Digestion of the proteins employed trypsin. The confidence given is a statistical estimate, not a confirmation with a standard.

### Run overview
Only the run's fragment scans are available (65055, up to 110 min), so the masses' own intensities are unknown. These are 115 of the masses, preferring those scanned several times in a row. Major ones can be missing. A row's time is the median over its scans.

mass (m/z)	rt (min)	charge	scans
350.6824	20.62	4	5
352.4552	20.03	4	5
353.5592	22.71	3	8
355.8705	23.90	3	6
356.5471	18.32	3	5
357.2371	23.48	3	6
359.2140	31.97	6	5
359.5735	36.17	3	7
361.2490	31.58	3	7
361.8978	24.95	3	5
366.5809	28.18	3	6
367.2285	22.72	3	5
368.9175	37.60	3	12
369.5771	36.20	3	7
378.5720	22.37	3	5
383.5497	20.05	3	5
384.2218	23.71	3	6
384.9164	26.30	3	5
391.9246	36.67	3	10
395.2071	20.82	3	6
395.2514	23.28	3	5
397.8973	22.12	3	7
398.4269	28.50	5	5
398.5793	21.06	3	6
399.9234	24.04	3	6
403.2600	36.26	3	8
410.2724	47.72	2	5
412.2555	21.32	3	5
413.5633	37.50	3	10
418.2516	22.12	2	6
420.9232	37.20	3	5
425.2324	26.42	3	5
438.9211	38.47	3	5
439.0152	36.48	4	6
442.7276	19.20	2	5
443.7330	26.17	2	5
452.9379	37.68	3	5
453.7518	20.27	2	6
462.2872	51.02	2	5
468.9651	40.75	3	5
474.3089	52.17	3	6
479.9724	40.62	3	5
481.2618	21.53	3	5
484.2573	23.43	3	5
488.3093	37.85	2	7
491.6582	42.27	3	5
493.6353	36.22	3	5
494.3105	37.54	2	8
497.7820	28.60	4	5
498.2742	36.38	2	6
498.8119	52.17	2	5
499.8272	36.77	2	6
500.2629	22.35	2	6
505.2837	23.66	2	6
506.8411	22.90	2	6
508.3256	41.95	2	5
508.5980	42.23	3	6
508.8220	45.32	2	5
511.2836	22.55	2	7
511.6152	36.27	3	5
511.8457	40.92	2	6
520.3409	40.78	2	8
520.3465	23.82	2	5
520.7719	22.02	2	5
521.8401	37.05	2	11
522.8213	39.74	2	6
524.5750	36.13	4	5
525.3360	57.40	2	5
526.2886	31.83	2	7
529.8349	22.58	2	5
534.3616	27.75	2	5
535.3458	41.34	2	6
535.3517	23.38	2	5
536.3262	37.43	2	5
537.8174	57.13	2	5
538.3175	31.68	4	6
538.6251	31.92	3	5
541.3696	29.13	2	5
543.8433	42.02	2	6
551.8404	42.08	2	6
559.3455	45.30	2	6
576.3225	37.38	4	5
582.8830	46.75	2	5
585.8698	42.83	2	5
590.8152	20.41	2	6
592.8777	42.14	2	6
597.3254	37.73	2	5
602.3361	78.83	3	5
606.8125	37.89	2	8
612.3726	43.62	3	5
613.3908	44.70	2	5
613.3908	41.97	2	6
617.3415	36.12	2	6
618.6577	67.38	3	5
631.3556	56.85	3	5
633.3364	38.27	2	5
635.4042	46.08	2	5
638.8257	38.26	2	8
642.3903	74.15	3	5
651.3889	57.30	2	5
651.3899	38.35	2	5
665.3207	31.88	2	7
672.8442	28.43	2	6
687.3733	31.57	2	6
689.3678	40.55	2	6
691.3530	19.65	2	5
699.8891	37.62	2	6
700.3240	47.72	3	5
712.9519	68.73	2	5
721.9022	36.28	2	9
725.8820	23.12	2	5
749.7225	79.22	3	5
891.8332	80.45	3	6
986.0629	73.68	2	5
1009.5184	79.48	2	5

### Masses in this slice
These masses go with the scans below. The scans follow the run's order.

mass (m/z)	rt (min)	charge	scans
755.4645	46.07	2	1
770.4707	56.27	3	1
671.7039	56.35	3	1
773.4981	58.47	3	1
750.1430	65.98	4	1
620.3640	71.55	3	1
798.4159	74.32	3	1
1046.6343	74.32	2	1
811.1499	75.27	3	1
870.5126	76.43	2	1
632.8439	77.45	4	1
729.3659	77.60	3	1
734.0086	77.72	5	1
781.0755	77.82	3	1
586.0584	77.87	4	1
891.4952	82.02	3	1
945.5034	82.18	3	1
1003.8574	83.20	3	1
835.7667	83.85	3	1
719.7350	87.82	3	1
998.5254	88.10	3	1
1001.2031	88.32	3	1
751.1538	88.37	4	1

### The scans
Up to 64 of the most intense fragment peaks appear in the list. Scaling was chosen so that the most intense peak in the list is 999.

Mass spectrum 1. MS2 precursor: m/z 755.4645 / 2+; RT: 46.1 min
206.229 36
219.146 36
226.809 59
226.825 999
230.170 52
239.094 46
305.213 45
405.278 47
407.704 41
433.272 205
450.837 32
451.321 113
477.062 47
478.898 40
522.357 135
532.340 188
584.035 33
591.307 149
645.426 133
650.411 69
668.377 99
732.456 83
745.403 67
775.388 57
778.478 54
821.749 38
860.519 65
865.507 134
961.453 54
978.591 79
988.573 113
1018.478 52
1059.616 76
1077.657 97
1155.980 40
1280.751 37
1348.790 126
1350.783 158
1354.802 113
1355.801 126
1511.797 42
Interpretation: [+304.2071]-QVLSQQAK[+304.2071]
Reliability: 99%
Alternatives: none
Identified fragments:
* 433.27 = b1
* 532.34 = b2
* 522.36 = y2
* 865.51 = y5
* 645.43 = b3
* 451.32 = y1
* 988.57 = b6
* 1077.66 = y7
* 732.46 = b4
* 978.59 = y6
* 1059.62 = b7
* 650.41 = y3
* 860.52 = b5
* 778.48 = y4
* 405.28 = a1
* 305.21 = whole tag

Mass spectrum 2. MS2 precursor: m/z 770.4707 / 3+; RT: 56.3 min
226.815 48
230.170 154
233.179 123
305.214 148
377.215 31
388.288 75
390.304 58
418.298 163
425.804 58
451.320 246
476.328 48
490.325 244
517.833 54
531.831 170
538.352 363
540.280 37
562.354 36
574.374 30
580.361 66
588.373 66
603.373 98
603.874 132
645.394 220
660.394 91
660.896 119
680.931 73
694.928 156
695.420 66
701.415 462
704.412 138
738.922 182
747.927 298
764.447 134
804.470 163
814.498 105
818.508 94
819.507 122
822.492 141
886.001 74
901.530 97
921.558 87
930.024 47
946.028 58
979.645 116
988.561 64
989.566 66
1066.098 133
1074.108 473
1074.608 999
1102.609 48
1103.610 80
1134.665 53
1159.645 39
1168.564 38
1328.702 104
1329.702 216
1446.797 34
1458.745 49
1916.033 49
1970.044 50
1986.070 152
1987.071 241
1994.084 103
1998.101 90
Interpretation: [+304.2071]-K[+304.2071]TSHINVVLEEK[+304.2071]
Reliability: 99%
Alternatives: none
Identified fragments:
* 451.32 = y1
* 645.39 = b6(2+)
* 531.83 = b4(2+)
* 694.93 = b7(2+)
* 305.21 = whole tag
* 822.49 = y4
* 921.56 = y5
* 588.37 = b5(2+)
* 580.36 = y2
* 1134.67 = y7
* 562.35 = y2-H2O
Probably mixed in: [+304.2071]-LK[+304.2071]EPENSSIYSK[+304.2071], 3+, precursor 769.78. Ions: y2 538.35, y3 701.42, y4 814.50, y5 901.53, b3 979.65, y6 988.56, y7 1102.61, y9 1328.70

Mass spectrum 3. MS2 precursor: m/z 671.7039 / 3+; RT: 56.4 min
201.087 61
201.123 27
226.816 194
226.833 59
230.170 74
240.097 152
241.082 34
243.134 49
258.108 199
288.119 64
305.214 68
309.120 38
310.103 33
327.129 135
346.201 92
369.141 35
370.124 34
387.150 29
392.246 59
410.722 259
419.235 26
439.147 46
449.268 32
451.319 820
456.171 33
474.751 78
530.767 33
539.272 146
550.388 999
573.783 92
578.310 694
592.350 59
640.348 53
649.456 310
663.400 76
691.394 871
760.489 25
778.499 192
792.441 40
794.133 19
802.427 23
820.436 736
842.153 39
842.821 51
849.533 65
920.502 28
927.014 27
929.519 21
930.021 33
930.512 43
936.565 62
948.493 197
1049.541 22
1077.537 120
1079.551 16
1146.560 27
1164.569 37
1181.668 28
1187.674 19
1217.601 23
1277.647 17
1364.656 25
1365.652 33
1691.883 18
Interpretation: [+304.2071]-SGEIEQESAEVVK[+304.2071]
Reliability: 99%
Alternatives: none
Identified fragments:
* 550.39 = y2
* 691.39 = b4
* 451.32 = y1
* 820.44 = b5
* 578.31 = b3
* 649.46 = y3
* 258.11 = int(EQ)
* 948.49 = b6
* 778.50 = y4
* 240.10 = int(EQ-H2O)
* 1077.54 = b7
* 663.40 = a4
* 305.21 = whole tag
* 849.53 = y5
* 288.12 = int(ESA)
* 936.57 = y6
* 201.09 = int(AE)
* 392.25 = b1
* 243.13 = int(EI)
* 792.44 = a5
* 1164.57 = b8
* 369.14 = int(EQE-H2O)
* 1365.65 = b10+i
* 449.27 = b2
* 387.15 = int(EQE)
* 920.50 = a6
* 1146.56 = b8-H2O
* 760.49 = y4-H2O
* 1364.66 = b10
* 802.43 = b5-H2O
* 1217.60 = b9-H2O
* 1049.54 = a7

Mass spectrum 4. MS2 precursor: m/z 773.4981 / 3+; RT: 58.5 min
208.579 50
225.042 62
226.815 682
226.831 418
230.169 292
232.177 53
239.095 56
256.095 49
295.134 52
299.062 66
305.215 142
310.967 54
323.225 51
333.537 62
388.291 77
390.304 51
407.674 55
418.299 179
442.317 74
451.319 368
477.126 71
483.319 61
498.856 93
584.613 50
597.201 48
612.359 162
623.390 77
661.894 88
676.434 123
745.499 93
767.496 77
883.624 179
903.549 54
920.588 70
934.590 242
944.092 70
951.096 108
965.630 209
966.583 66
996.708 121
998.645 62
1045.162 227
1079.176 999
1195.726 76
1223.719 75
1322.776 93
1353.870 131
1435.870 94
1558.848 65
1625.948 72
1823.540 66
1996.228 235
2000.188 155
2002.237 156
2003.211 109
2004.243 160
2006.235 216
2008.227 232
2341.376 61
Interpretation: [+304.2071]-LK[+304.2071]DEEVLK[+304.2071]K[+304.2071]
Reliability: 95%
Alternatives: none
Identified fragments:
* 451.32 = y1
* 934.59 = b8(2+)
* 965.63 = b3
* 418.30 = b1
* 883.62 = y2
* 612.36 = b5(2+)
* 305.22 = whole tag
* 1353.87 = y6
* 996.71 = y3
* 951.10 = y8(2+)
* 1435.87 = b7
* 1322.78 = b6
* 498.86 = y3(2+)
* 661.89 = b6(2+)
* 767.50 = prec-H2O(3+)
* 1195.73 = a5
* 1223.72 = b5
* 442.32 = y2(2+)
* 483.32 = b3(2+)
* 390.30 = a1

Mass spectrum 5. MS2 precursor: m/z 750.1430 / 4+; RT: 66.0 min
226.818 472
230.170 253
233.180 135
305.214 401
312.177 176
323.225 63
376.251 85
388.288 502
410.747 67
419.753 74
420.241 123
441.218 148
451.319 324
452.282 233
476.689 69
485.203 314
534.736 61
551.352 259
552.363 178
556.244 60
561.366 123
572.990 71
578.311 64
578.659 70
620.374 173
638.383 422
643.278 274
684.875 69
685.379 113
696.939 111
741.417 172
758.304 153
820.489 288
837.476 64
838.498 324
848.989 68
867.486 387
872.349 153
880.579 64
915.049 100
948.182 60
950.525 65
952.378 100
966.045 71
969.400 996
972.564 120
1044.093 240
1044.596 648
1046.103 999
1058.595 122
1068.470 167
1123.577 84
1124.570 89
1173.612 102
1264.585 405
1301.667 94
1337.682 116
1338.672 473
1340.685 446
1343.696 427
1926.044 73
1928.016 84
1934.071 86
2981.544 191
Interpretation: [+304.2071]-FVSLSYGDQK[+304.2071]PVVPNDSDEHR
Reliability: 99%
Alternatives: none
Identified fragments:
* 969.40 = y8
* 1343.70 = b19(2+)
* 638.38 = b3
* 1264.59 = y11
* 305.21 = whole tag
* 867.49 = b10(2+)
* 838.50 = b5
* 485.20 = y8(2+)
* 820.49 = b5-H2O
* 643.28 = y5
* 551.35 = b2
* 452.28 = b1
* 312.18 = y2
* 620.37 = b3-H2O
* 1068.47 = y9
* 758.30 = y6
* 872.35 = y7
* 441.22 = y3
* 561.37 = int(QK[+304.2071])
* 1173.61 = b8
* 952.38 = y8-NH3
* 1301.67 = b9
* 476.69 = y8-NH3(2+)
* 534.74 = y9(2+)
* 556.24 = y4

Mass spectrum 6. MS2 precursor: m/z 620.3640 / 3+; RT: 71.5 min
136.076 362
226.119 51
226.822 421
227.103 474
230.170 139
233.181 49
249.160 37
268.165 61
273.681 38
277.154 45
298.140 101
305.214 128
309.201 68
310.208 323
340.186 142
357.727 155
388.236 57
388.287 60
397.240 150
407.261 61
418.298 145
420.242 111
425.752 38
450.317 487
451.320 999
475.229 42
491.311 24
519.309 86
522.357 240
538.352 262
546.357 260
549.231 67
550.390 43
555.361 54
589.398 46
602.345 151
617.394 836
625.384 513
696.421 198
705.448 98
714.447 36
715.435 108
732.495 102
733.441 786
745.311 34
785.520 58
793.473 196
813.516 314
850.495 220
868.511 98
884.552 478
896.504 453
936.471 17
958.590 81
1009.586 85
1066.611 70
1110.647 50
Interpretation: [+304.2071]-DVTLYIGPASSK[+304.2071]
Reliability: 99%
Alternatives: none
Identified fragments:
* 451.32 = y1
* 733.44 = b4
* 625.38 = y3
* 896.50 = b5
* 136.08 = immonium Y
* 538.35 = y2
* 850.50 = y6
* 696.42 = y4
* 793.47 = y5
* 602.35 = b3-H2O
* 397.24 = y5(2+)
* 305.21 = whole tag
* 420.24 = b1
* 715.44 = b4-H2O
* 705.45 = a4
* 868.51 = a5
* 519.31 = b2
* 1009.59 = b6
* 1066.61 = b7
* 268.17 = int(IGP)
* 388.24 = y5-H2O(2+)
* 226.12 = int(GPA)
* 277.15 = int(LY)
* 425.75 = y6(2+)
* 249.16 = int(LY-CO)
* 491.31 = a2

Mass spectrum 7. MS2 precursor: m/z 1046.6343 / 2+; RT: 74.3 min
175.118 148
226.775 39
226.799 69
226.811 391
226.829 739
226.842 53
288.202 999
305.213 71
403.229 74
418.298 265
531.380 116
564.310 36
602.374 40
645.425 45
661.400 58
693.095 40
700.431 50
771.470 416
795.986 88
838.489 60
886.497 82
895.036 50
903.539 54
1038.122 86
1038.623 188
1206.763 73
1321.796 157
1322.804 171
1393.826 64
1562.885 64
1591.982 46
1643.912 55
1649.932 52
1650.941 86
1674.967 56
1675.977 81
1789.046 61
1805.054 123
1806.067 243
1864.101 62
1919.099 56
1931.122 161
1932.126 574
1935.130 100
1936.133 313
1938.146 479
Interpretation: [+304.2071]-LINK[+304.2071]EDAVVVDLR
Reliability: 99%
Alternatives: none
Identified fragments:
* 288.20 = y2
* 771.47 = y7
* 418.30 = b1
* 1806.07 = b11+i
* 1038.62 = prec-NH3(2+)+i
* 1322.80 = b6+i
* 1321.80 = b6
* 175.12 = y1
* 1805.05 = b11
* 531.38 = b2
* 795.99 = b9(2+)
* 1038.12 = prec-NH3(2+)
* 886.50 = y8
* 1675.98 = y12+i
* 403.23 = y3
* 1206.76 = b5
* 305.21 = whole tag
* 661.40 = b6(2+)
* 1674.97 = y12
* 700.43 = y6
* 645.43 = b3

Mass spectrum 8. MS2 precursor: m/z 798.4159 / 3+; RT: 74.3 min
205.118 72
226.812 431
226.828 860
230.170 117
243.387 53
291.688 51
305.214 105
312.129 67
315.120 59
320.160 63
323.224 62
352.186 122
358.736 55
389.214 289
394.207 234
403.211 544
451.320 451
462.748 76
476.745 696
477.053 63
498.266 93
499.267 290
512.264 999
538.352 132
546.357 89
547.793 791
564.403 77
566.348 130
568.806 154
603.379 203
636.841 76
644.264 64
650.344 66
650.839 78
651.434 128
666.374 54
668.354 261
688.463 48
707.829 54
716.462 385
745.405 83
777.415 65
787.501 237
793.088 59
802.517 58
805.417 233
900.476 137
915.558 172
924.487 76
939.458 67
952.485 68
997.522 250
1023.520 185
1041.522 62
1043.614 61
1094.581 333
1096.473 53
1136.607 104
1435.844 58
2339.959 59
Interpretation: [+304.2071]-FESHFALYPPGGGYDK[+304.2071]
Reliability: 99%
Alternatives: none
Identified fragments:
* 512.26 = b6(2+)
* 547.79 = y8(2+)
* 476.75 = b5(2+)
* 403.21 = b4(2+)
* 451.32 = y1
* 1094.58 = y8
* 499.27 = y7(2+)
* 668.35 = b3
* 997.52 = y7
* 394.21 = b4-H2O(2+)
* 805.42 = b4
* 1023.52 = b6
* 568.81 = b7(2+)
* 900.48 = y6
* 566.35 = y2
* 305.21 = whole tag
* 1136.61 = b7
* 924.49 = a5
* 952.49 = b5
* 650.34 = b8(2+)

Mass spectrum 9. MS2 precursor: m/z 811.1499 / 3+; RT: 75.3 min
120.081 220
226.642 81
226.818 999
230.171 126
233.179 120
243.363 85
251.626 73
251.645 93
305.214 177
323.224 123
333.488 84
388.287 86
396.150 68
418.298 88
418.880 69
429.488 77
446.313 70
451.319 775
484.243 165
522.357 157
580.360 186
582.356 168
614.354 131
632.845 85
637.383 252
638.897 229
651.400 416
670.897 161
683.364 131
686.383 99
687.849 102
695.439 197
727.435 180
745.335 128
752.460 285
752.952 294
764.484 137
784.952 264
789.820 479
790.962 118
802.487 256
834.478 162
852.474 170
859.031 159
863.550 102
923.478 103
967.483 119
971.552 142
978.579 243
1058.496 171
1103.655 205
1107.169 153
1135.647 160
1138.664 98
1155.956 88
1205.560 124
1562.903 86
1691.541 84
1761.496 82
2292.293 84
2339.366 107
Interpretation: [+304.2071]-M[+15.9949]NK[+304.2071]TQLIDVIAEK[+304.2071]
Reliability: 99%
Alternatives: none
Identified fragments:
* 451.32 = y1
* 789.82 = prec-CH4SO(3+)
* 651.40 = y3
* 784.95 = b8(2+)
* 978.58 = y6
* 580.36 = y2
* 727.44 = b7(2+)
* 305.21 = whole tag
* 834.48 = b9(2+)
* 670.90 = b6(2+)
* 764.48 = y4
* 614.35 = b5(2+)
* 863.55 = y5
Probably mixed in: [+304.2071]-NTYGTGC[+57.0215]FMLMNTGEK[+304.2071], 3+, precursor 811.40. Ions: y3 637.38, b3 683.36, y5 852.47, b7 1058.50, b8 1205.56

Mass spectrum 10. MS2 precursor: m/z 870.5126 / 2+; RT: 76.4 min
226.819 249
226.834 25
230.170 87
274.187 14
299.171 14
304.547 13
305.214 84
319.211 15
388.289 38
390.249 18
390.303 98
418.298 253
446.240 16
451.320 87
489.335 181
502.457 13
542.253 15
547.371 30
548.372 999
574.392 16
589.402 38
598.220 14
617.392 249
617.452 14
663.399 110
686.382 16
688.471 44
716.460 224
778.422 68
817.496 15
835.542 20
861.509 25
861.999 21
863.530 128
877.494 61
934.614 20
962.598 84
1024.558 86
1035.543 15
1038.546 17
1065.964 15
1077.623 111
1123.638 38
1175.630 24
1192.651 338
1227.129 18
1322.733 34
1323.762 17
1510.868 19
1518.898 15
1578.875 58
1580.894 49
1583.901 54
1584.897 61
Interpretation: [+304.2071]-LAQVFVDDPK[+304.2071]
Reliability: 99%
Alternatives: none
Identified fragments:
* 548.37 = y2
* 1192.65 = b8
* 418.30 = b1
* 617.39 = b3
* 716.46 = b4
* 489.34 = b2
* 863.53 = b5
* 1077.62 = b7
* 663.40 = y3
* 390.30 = a1
* 451.32 = y1
* 1024.56 = y6
* 305.21 = whole tag
* 962.60 = b6
* 778.42 = y4
* 877.49 = y5
* 688.47 = a4
* 1123.64 = y7
* 589.40 = a3
* 1322.73 = y9
* 861.51 = prec-H2O(2+)
* 1175.63 = b8-NH3
* 862.00 = prec-NH3(2+)
* 446.24 = int(AQVF)
* 299.17 = int(AQV)

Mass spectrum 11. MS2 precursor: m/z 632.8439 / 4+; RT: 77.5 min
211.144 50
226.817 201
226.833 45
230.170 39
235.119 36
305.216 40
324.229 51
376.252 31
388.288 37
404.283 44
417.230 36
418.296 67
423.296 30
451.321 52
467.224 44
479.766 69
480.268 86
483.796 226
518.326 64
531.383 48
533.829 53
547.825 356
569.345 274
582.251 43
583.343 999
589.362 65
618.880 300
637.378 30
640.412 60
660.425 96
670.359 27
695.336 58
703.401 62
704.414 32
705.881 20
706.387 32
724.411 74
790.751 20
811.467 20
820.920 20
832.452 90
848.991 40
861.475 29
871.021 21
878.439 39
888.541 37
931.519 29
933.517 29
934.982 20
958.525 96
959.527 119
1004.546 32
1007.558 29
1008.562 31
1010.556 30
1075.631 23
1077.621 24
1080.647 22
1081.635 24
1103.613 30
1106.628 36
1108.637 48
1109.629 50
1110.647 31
Interpretation: [+304.2071]-LLEIDFDK[+304.2071]NHLDYER
Reliability: 90%
Alternatives: none
Identified fragments:
* 660.43 = b3
* 418.30 = b1
* 695.34 = y5
* 531.38 = b2
* 467.22 = y3
* 582.25 = y4
* 305.22 = whole tag
* 848.99 = b9(2+)
* 878.44 = y11(2+)
* 888.54 = b5
* 934.98 = y12(2+)
* 820.92 = y10(2+)

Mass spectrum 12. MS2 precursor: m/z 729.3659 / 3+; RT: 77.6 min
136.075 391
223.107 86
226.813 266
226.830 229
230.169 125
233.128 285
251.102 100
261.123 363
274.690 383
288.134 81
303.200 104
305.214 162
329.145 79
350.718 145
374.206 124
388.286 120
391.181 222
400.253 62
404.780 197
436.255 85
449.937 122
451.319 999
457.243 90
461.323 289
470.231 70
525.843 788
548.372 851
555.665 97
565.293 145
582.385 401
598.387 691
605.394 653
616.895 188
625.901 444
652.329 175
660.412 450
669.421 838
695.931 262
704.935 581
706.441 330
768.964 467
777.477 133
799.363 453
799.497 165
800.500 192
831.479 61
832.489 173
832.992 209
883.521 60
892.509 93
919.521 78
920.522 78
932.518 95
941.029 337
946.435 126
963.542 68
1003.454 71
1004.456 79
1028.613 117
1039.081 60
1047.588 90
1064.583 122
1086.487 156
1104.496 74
Interpretation: [+304.2071]-MESM[+15.9949]FGTYSYAFK[+304.2071]
Reliability: 99%
Alternatives: none
Identified fragments:
* 451.32 = y1
* 669.42 = y3
* 598.39 = y2
* 799.36 = b4
* 136.08 = immonium Y
* 652.33 = b3
* 832.49 = y4
* 305.21 = whole tag
* 1086.49 = b7-H2O
* 565.29 = b2
* 946.44 = b5
* 436.26 = b1
* 1004.46 = b6+i
* 920.52 = y5+i
* 919.52 = y5
* 1104.50 = b7
* 1003.45 = b6
Probably mixed in: [+304.2071]-AK[+304.2071]IELSSAQQTDVNLPYITADATGPK[+304.2071], 5+, precursor 729.61. Ions: y2 548.37, y3 605.39, y4 706.44, y5 777.48, y6 892.51, y7 963.54, y8 1064.58

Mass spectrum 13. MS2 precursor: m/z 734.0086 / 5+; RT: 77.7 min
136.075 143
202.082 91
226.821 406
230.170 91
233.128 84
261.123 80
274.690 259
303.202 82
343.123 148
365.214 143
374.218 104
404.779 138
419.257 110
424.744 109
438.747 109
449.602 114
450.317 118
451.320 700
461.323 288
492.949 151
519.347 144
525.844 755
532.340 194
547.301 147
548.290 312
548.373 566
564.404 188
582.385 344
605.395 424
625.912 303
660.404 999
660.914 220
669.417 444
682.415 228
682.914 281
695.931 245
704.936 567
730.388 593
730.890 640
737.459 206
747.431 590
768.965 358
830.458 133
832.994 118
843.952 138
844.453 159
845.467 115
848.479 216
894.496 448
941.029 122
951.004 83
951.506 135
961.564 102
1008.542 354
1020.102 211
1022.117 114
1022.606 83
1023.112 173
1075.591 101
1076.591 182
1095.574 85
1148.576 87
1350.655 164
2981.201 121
Interpretation: none found

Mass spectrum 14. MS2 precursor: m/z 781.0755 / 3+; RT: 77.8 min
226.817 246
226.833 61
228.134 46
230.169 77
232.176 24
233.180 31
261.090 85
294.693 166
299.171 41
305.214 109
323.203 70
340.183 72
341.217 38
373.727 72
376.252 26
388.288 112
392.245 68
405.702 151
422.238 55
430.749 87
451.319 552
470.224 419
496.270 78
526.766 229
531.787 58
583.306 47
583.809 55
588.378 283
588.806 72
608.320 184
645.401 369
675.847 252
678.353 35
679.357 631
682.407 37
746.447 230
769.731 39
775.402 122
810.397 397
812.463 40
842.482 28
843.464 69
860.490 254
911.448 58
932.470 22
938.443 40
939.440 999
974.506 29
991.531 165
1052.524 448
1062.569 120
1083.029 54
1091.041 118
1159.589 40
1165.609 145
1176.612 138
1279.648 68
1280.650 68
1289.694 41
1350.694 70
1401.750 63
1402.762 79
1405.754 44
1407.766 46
Interpretation: [+304.2071]-SSEAMELLNAMNTGHK[+304.2071]
Reliability: 99%
Alternatives: none
Identified fragments:
* 939.44 = b6
* 679.36 = b4
* 451.32 = y1
* 1052.52 = b7
* 810.40 = b5
* 645.40 = y3
* 588.38 = y2
* 860.49 = y5
* 746.45 = y4
* 608.32 = b3
* 294.69 = y2(2+)
* 991.53 = y6
* 1165.61 = b8
* 1176.61 = y8
* 775.40 = prec-NH3(3+)
* 1062.57 = y7
* 305.21 = whole tag
* 430.75 = y5(2+)
* 261.09 = int(ME)
* 496.27 = y6(2+)
* 373.73 = y4(2+)
* 588.81 = y8(2+)
* 1350.69 = b10
* 323.20 = y3(2+)
* 843.46 = y5-NH3
* 392.25 = b1
* 1280.65 = b9+i
* 1279.65 = b9
* 911.45 = a6
* 531.79 = y7(2+)
* 422.24 = y5-NH3(2+)
* 228.13 = int(LN)
* 1289.69 = y9
* 299.17 = int(LNA)
* 1159.59 = y8-NH3
* 341.22 = int(LLN)
* 974.51 = y6-NH3
* 842.48 = y5-H2O

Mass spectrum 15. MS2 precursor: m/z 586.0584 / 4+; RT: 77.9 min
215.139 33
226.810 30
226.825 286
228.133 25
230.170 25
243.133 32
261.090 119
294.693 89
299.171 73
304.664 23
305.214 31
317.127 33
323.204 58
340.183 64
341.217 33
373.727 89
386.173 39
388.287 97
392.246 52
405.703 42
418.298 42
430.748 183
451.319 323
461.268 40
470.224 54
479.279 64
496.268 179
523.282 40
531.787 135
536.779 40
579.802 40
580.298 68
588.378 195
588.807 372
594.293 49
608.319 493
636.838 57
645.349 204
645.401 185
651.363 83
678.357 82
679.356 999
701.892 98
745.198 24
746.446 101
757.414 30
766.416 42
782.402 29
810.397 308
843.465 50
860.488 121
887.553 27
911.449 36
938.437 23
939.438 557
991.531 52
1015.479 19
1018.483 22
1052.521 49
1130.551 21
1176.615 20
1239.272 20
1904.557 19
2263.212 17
Same neutral mass as scan 14, at another charge and at about the same time. The peaks in common include scan 14's y4(2+), y5, y5(2+), y6, y6(2+), y7(2+), y8 and y8(2+).
Interpretation: [+304.2071]-SSEAMELLNAMNTGHK[+304.2071]
Reliability: 99%
Alternatives: none
Identified fragments:
* 679.36 = b4
* 939.44 = b6
* 608.32 = b3
* 588.81 = y8(2+)
* 451.32 = y1
* 810.40 = b5
* 645.35 = y9(2+)
* 588.38 = y2
* 645.40 = y3
* 430.75 = y5(2+)
* 496.27 = y6(2+)
* 531.79 = y7(2+)
* 860.49 = y5
* 261.09 = int(ME)
* 746.45 = y4
* 701.89 = y10(2+)
* 294.69 = y2(2+)
* 373.73 = y4(2+)
* 651.36 = a4
* 299.17 = int(LNA)
* 580.30 = y8-NH3(2+)
* 479.28 = b2
* 323.20 = y3(2+)
* 636.84 = y9-NH3(2+)
* 392.25 = b1
* 991.53 = y6
* 843.47 = y5-NH3
* 1052.52 = b7
* 766.42 = y11(2+)
* 461.27 = b2-H2O
* 579.80 = y8-H2O(2+)
* 911.45 = a6
* 341.22 = int(LLN)
* 215.14 = int(EL-CO)
* 317.13 = int(NAM)
* 243.13 = int(EL)
* 305.21 = whole tag
* 757.41 = y11-H2O(2+)
* 782.40 = a5
* 228.13 = int(LN)
* 1176.62 = y8

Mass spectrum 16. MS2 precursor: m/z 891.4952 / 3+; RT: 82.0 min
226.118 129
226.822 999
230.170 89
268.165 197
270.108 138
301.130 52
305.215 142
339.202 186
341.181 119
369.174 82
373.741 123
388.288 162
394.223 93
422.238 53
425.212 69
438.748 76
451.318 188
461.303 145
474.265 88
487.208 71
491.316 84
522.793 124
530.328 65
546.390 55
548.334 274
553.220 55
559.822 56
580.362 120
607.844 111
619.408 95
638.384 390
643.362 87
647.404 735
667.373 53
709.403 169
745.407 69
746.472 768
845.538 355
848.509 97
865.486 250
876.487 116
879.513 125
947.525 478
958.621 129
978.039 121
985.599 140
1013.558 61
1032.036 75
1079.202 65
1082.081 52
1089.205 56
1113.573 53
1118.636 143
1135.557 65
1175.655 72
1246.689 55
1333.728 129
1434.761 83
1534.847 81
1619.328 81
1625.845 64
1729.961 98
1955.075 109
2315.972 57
Interpretation: no confident match

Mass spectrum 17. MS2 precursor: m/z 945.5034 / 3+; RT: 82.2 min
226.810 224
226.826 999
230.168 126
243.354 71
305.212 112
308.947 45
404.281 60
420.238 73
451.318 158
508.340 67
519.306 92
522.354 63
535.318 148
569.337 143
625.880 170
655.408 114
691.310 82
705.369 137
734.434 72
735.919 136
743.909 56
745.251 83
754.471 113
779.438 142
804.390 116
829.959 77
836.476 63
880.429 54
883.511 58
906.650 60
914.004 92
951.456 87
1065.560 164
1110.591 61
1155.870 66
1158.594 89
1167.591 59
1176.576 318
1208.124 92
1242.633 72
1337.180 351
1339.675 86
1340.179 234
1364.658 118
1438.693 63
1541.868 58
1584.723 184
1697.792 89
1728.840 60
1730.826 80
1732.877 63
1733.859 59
Interpretation: [+304.2071]-DVADK[+304.2071]LGYSTPQFISNWER
Reliability: 99%
Alternatives: none
Identified fragments:
* 1176.58 = y9
* 1584.72 = y13
* 625.88 = b6(2+)
* 1065.56 = y15(2+)
* 569.34 = b5(2+)
* 779.44 = b9(2+)
* 705.37 = b4
* 735.92 = b8(2+)
* 1364.66 = y11
* 804.39 = y6
* 305.21 = whole tag
* 519.31 = b2
* 1208.12 = y18(2+)
* 1158.59 = y17(2+)
* 951.46 = y7
* 691.31 = y5
* 829.96 = b10(2+)
* 420.24 = b1

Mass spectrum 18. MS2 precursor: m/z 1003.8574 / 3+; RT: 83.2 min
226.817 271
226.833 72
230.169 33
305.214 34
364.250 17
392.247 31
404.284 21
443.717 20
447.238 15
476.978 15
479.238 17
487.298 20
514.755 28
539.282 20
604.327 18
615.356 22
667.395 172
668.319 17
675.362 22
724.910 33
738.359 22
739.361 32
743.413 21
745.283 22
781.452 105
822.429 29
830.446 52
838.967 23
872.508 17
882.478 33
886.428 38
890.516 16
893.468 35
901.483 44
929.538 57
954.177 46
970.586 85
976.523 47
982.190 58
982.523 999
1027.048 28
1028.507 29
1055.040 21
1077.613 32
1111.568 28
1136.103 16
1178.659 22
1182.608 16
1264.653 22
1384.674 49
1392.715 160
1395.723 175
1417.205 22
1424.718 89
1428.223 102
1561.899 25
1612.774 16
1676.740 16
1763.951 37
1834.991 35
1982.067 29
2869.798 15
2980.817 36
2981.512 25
Interpretation: [+304.2071]-SM[+15.9949]EAFAAFASDLDK[+304.2071]ASQQQLAR
Reliability: 99%
Alternatives: none
Identified fragments:
* 982.52 = y15-H2O(2+)
* 667.40 = y9(2+)
* 781.45 = y11(2+)
* 830.45 = y7
* 1384.67 = b11-CH4SO
* 901.48 = y8
* 886.43 = b5
* 1763.95 = y13
* 893.47 = b6-CH4SO
* 1834.99 = y14
* 305.21 = whole tag
* 882.48 = y13(2+)
* 724.91 = y10(2+)
* 739.36 = b4
* 392.25 = b1
* 1028.51 = b7
* 1982.07 = y15
* 822.43 = b5-CH4SO
* 1027.05 = y16(2+)
* 1111.57 = b8-CH4SO
* 1561.90 = y11
* 838.97 = y12(2+)
* 615.36 = y5
* 675.36 = b4-CH4SO
* 743.41 = y6
* 1055.04 = b14(2+)
* 539.28 = b2
* 487.30 = y4
* 604.33 = b3-CH4SO
* 668.32 = b3
* 364.25 = a1
* 1136.10 = y18(2+)
* 1182.61 = b9-CH4SO
* 1612.77 = b13-CH4SO

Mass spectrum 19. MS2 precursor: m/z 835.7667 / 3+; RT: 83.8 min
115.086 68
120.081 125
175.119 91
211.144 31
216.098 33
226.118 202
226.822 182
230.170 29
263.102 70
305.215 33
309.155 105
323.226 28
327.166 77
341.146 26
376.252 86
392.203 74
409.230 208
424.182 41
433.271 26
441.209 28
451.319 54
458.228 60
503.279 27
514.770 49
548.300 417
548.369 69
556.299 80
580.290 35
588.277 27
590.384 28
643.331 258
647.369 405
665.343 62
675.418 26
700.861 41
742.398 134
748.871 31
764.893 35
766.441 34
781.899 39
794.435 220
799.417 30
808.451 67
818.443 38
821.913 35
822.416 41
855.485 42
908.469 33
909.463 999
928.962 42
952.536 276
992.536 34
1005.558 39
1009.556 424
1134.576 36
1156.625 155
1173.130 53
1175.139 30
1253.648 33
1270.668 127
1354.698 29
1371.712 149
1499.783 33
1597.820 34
Interpretation: [+304.2071]-AGDVFDPQTNFGPLVSFPHR
Reliability: 99%
Alternatives: none
Identified fragments:
* 909.46 = b6
* 1009.56 = y9
* 548.30 = b3
* 647.37 = b4
* 952.54 = y8
* 643.33 = y5
* 794.44 = b5
* 409.23 = y3
* 226.12 = int(PQ)
* 1156.63 = y10
* 1371.71 = y12
* 742.40 = y6
* 1270.67 = y11
* 120.08 = immonium F
* 309.16 = int(PQT-H2O)
* 175.12 = y1
* 376.25 = b1
* 556.30 = y4
* 327.17 = int(PQT)
* 392.20 = y3-NH3
* 263.10 = int(FD)
* 855.49 = y7
* 1134.58 = b8
* 766.44 = a5
* 992.54 = y9-NH3
* 1253.65 = y11-NH3
* 1499.78 = y13
* 216.10 = int(TN)
* 305.22 = whole tag
* 211.14 = int(PL)
* 1354.70 = y12-NH3
* 441.21 = int(PQTN)
* 588.28 = int(PQTNF)
* 341.15 = int(DPQ)
* 433.27 = b2

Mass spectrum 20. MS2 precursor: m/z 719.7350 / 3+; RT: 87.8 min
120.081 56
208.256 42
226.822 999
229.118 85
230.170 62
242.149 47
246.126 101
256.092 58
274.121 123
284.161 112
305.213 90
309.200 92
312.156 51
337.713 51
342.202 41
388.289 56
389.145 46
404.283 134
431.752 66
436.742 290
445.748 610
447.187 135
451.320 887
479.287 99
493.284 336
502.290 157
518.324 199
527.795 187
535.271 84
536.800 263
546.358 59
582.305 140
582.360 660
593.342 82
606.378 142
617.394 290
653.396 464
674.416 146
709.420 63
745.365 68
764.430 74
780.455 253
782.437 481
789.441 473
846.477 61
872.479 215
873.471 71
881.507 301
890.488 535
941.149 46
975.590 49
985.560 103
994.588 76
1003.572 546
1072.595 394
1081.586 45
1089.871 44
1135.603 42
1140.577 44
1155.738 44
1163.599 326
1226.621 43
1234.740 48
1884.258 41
Interpretation: [+304.2071]-VNVGDTLC[+57.0215]IVEAMK[+304.2071]
Reliability: 99%
Alternatives: none
Identified fragments:
* 451.32 = y1
* 582.36 = y2
* 1003.57 = b7
* 890.49 = b6
* 782.44 = y4
* 789.44 = b5
* 653.40 = y3
* 1163.60 = b8
* 881.51 = y5
* 617.39 = b3
* 872.48 = b6-H2O
* 518.32 = b2
* 674.42 = b4
* 404.28 = b1
* 274.12 = int(LC[+57.0215])
* 985.56 = b7-H2O
* 246.13 = int(LC[+57.0215]-CO)
* 305.21 = whole tag
* 229.12 = int(VE)
* 994.59 = y6
* 764.43 = y4-H2O
* 873.47 = b6-NH3
* 1135.60 = a8
* 342.20 = int(IVE)

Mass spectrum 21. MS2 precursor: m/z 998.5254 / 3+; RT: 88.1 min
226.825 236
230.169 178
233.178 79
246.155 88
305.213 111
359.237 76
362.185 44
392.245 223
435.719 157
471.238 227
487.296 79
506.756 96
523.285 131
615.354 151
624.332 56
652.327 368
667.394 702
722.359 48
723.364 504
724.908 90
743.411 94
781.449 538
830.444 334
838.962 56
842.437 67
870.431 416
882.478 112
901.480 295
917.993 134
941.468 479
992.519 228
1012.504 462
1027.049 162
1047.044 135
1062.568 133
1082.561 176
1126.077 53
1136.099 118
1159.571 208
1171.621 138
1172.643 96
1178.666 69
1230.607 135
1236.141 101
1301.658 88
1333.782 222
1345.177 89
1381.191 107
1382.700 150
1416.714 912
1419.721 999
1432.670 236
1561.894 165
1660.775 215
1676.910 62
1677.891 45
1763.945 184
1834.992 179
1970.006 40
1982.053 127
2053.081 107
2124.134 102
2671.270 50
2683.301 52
Relative to scan 18, the neutral mass is about 16.00 Da lighter. The peaks in common include that scan's y11(2+), y12(2+), y13, y13(2+), y14, y15, y16(2+) and y18(2+). Shifted by that mass: that scan's b2 to 523.29, b3 to 652.33, b4 to 723.36, b5 to 870.43, b7 to 1012.50.
Interpretation: [+304.2071]-SMEAFAAFASDLDK[+304.2071]ASQQQLAR
Reliability: 99%
Alternatives: none
Identified fragments:
* 667.39 = y9(2+)
* 781.45 = y11(2+)
* 723.36 = b4
* 941.47 = b6
* 1012.50 = b7
* 870.43 = b5
* 652.33 = b3
* 830.44 = y7
* 901.48 = y8
* 1432.67 = b11
* 992.52 = prec-H2O(3+)
* 392.25 = b1
* 1333.78 = y9
* 1660.78 = b13
* 1159.57 = b8
* 1763.95 = y13
* 1834.99 = y14
* 1082.56 = b15(2+)
* 1561.89 = y11
* 1027.05 = y16(2+)
* 615.35 = y5
* 1171.62 = y19(2+)
* 1230.61 = b9
* 1047.04 = b14(2+)
* 917.99 = y14(2+)
* 1062.57 = y17(2+)
* 523.29 = b2
* 1982.05 = y15
* 1136.10 = y18(2+)
* 882.48 = y13(2+)
* 305.21 = whole tag
* 2053.08 = y16
* 2124.13 = y17
* 1236.14 = y20(2+)
* 743.41 = y6
* 724.91 = y10(2+)
* 1301.66 = y21(2+)
* 246.16 = y2
* 487.30 = y4
* 359.24 = y3
* 842.44 = a5
* 1676.91 = y12
* 624.33 = a3
* 838.96 = y12(2+)
* 1126.08 = b16(2+)

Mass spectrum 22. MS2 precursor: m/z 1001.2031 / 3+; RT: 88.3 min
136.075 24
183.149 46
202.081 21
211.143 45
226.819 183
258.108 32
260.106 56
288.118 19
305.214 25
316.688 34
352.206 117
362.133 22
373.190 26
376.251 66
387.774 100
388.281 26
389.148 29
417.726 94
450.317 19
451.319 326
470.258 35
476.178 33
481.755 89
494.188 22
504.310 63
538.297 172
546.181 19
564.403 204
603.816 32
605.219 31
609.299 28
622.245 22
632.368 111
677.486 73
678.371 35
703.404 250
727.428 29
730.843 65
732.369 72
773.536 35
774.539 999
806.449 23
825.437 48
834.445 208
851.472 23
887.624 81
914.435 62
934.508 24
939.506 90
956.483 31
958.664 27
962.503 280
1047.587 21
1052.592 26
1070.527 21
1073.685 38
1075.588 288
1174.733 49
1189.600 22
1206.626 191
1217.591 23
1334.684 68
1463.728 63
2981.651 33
Interpretation: [+304.2071]-AQQAMQLMQESNYTDALPLLK[+304.2071]
Reliability: 99%
Alternatives: none
Identified fragments:
* 774.54 = y4
* 451.32 = y1
* 1075.59 = b7
* 962.50 = b6
* 703.40 = b4
* 834.45 = b5
* 564.40 = y2
* 1206.63 = b8
* 632.37 = b3
* 387.77 = y4(2+)
* 887.62 = y5
* 677.49 = y3
* 1334.68 = b9
* 376.25 = b1
* 504.31 = b2
* 1463.73 = b10
* 260.11 = int(MQ)
* 1174.73 = y8
* 183.15 = int(LP-CO)
* 211.14 = int(LP)
* 1073.69 = y7
* 476.18 = int(MQES)
* 258.11 = int(QE)
* 389.15 = int(MQE)
* 958.66 = y6
* 373.19 = int(MQL)
* 305.21 = whole tag
* 934.51 = a6
* 136.08 = immonium Y
* 806.45 = a5
* 1189.60 = b8-NH3
* 494.19 = int(ESNY)
* 1047.59 = a7
* 202.08 = int(SN)
* 288.12 = int(TDA)

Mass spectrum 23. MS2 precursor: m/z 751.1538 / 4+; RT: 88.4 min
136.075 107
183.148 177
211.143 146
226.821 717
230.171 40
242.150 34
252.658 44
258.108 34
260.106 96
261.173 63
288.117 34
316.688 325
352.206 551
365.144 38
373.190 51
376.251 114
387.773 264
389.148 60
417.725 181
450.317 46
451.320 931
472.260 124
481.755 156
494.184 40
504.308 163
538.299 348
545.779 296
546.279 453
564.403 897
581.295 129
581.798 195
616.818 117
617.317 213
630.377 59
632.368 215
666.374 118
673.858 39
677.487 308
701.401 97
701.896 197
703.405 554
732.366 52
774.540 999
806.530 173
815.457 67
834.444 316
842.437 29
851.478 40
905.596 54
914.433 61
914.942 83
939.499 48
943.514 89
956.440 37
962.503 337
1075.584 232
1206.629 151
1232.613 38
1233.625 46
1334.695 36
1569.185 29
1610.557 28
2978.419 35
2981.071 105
The same neutral mass as scan 22, at another charge and at about the same time. Recurring here: that scan's b7, b8, b9, y1, y2, y3, y4 and y4(2+).
Interpretation: [+304.2071]-AQQAMQLMQESNYTDALPLLK[+304.2071]
Reliability: 99%
Alternatives: none
Identified fragments:
* 774.54 = y4
* 451.32 = y1
* 564.40 = y2
* 703.41 = b4
* 962.50 = b6
* 834.44 = b5
* 677.49 = y3
* 387.77 = y4(2+)
* 1075.58 = b7
* 632.37 = b3
* 183.15 = int(LP-CO)
* 504.31 = b2
* 1206.63 = b8
* 211.14 = int(LP)
* 376.25 = b1
* 136.08 = immonium Y
* 260.11 = int(MQ)
* 389.15 = int(MQE)
* 373.19 = int(MQL)
* 494.18 = int(ESNY)
* 365.14 = int(SNY)
* 1334.70 = b9
* 258.11 = int(QE)
* 288.12 = int(TDA)
* 242.15 = int(QL)

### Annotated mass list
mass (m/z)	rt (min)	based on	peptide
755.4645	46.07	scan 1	[+304.2071]-QVLSQQAK[+304.2071]
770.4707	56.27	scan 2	[+304.2071]-K[+304.2071]TSHINVVLEEK[+304.2071]
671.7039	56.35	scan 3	[+304.2071]-SGEIEQESAEVVK[+304.2071]
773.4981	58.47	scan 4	[+304.2071]-LK[+304.2071]DEEVLK[+304.2071]K[+304.2071]
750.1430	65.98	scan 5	[+304.2071]-FVSLSYGDQK[+304.2071]PVVPNDSDEHR
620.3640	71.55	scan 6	[+304.2071]-DVTLYIGPASSK[+304.2071]
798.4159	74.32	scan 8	[+304.2071]-FESHFALYPPGGGYDK[+304.2071]
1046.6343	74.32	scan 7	[+304.2071]-LINK[+304.2071]EDAVVVDLR
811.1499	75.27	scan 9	[+304.2071]-M[+15.9949]NK[+304.2071]TQLIDVIAEK[+304.2071]
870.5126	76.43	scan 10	[+304.2071]-LAQVFVDDPK[+304.2071]
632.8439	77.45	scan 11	[+304.2071]-LLEIDFDK[+304.2071]NHLDYER
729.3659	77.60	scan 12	[+304.2071]-MESM[+15.9949]FGTYSYAFK[+304.2071]
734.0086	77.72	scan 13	unassigned
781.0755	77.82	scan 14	[+304.2071]-SSEAMELLNAMNTGHK[+304.2071]
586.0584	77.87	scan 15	[+304.2071]-SSEAMELLNAMNTGHK[+304.2071]
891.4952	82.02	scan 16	unassigned
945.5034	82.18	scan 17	[+304.2071]-DVADK[+304.2071]LGYSTPQFISNWER
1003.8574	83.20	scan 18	[+304.2071]-SM[+15.9949]EAFAAFASDLDK[+304.2071]ASQQQLAR
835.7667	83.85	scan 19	[+304.2071]-AGDVFDPQTNFGPLVSFPHR
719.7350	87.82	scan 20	[+304.2071]-VNVGDTLC[+57.0215]IVEAMK[+304.2071]
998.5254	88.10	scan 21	[+304.2071]-SMEAFAAFASDLDK[+304.2071]ASQQQLAR
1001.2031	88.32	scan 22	[+304.2071]-AQQAMQLMQESNYTDALPLLK[+304.2071]
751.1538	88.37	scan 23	[+304.2071]-AQQAMQLMQESNYTDALPLLK[+304.2071]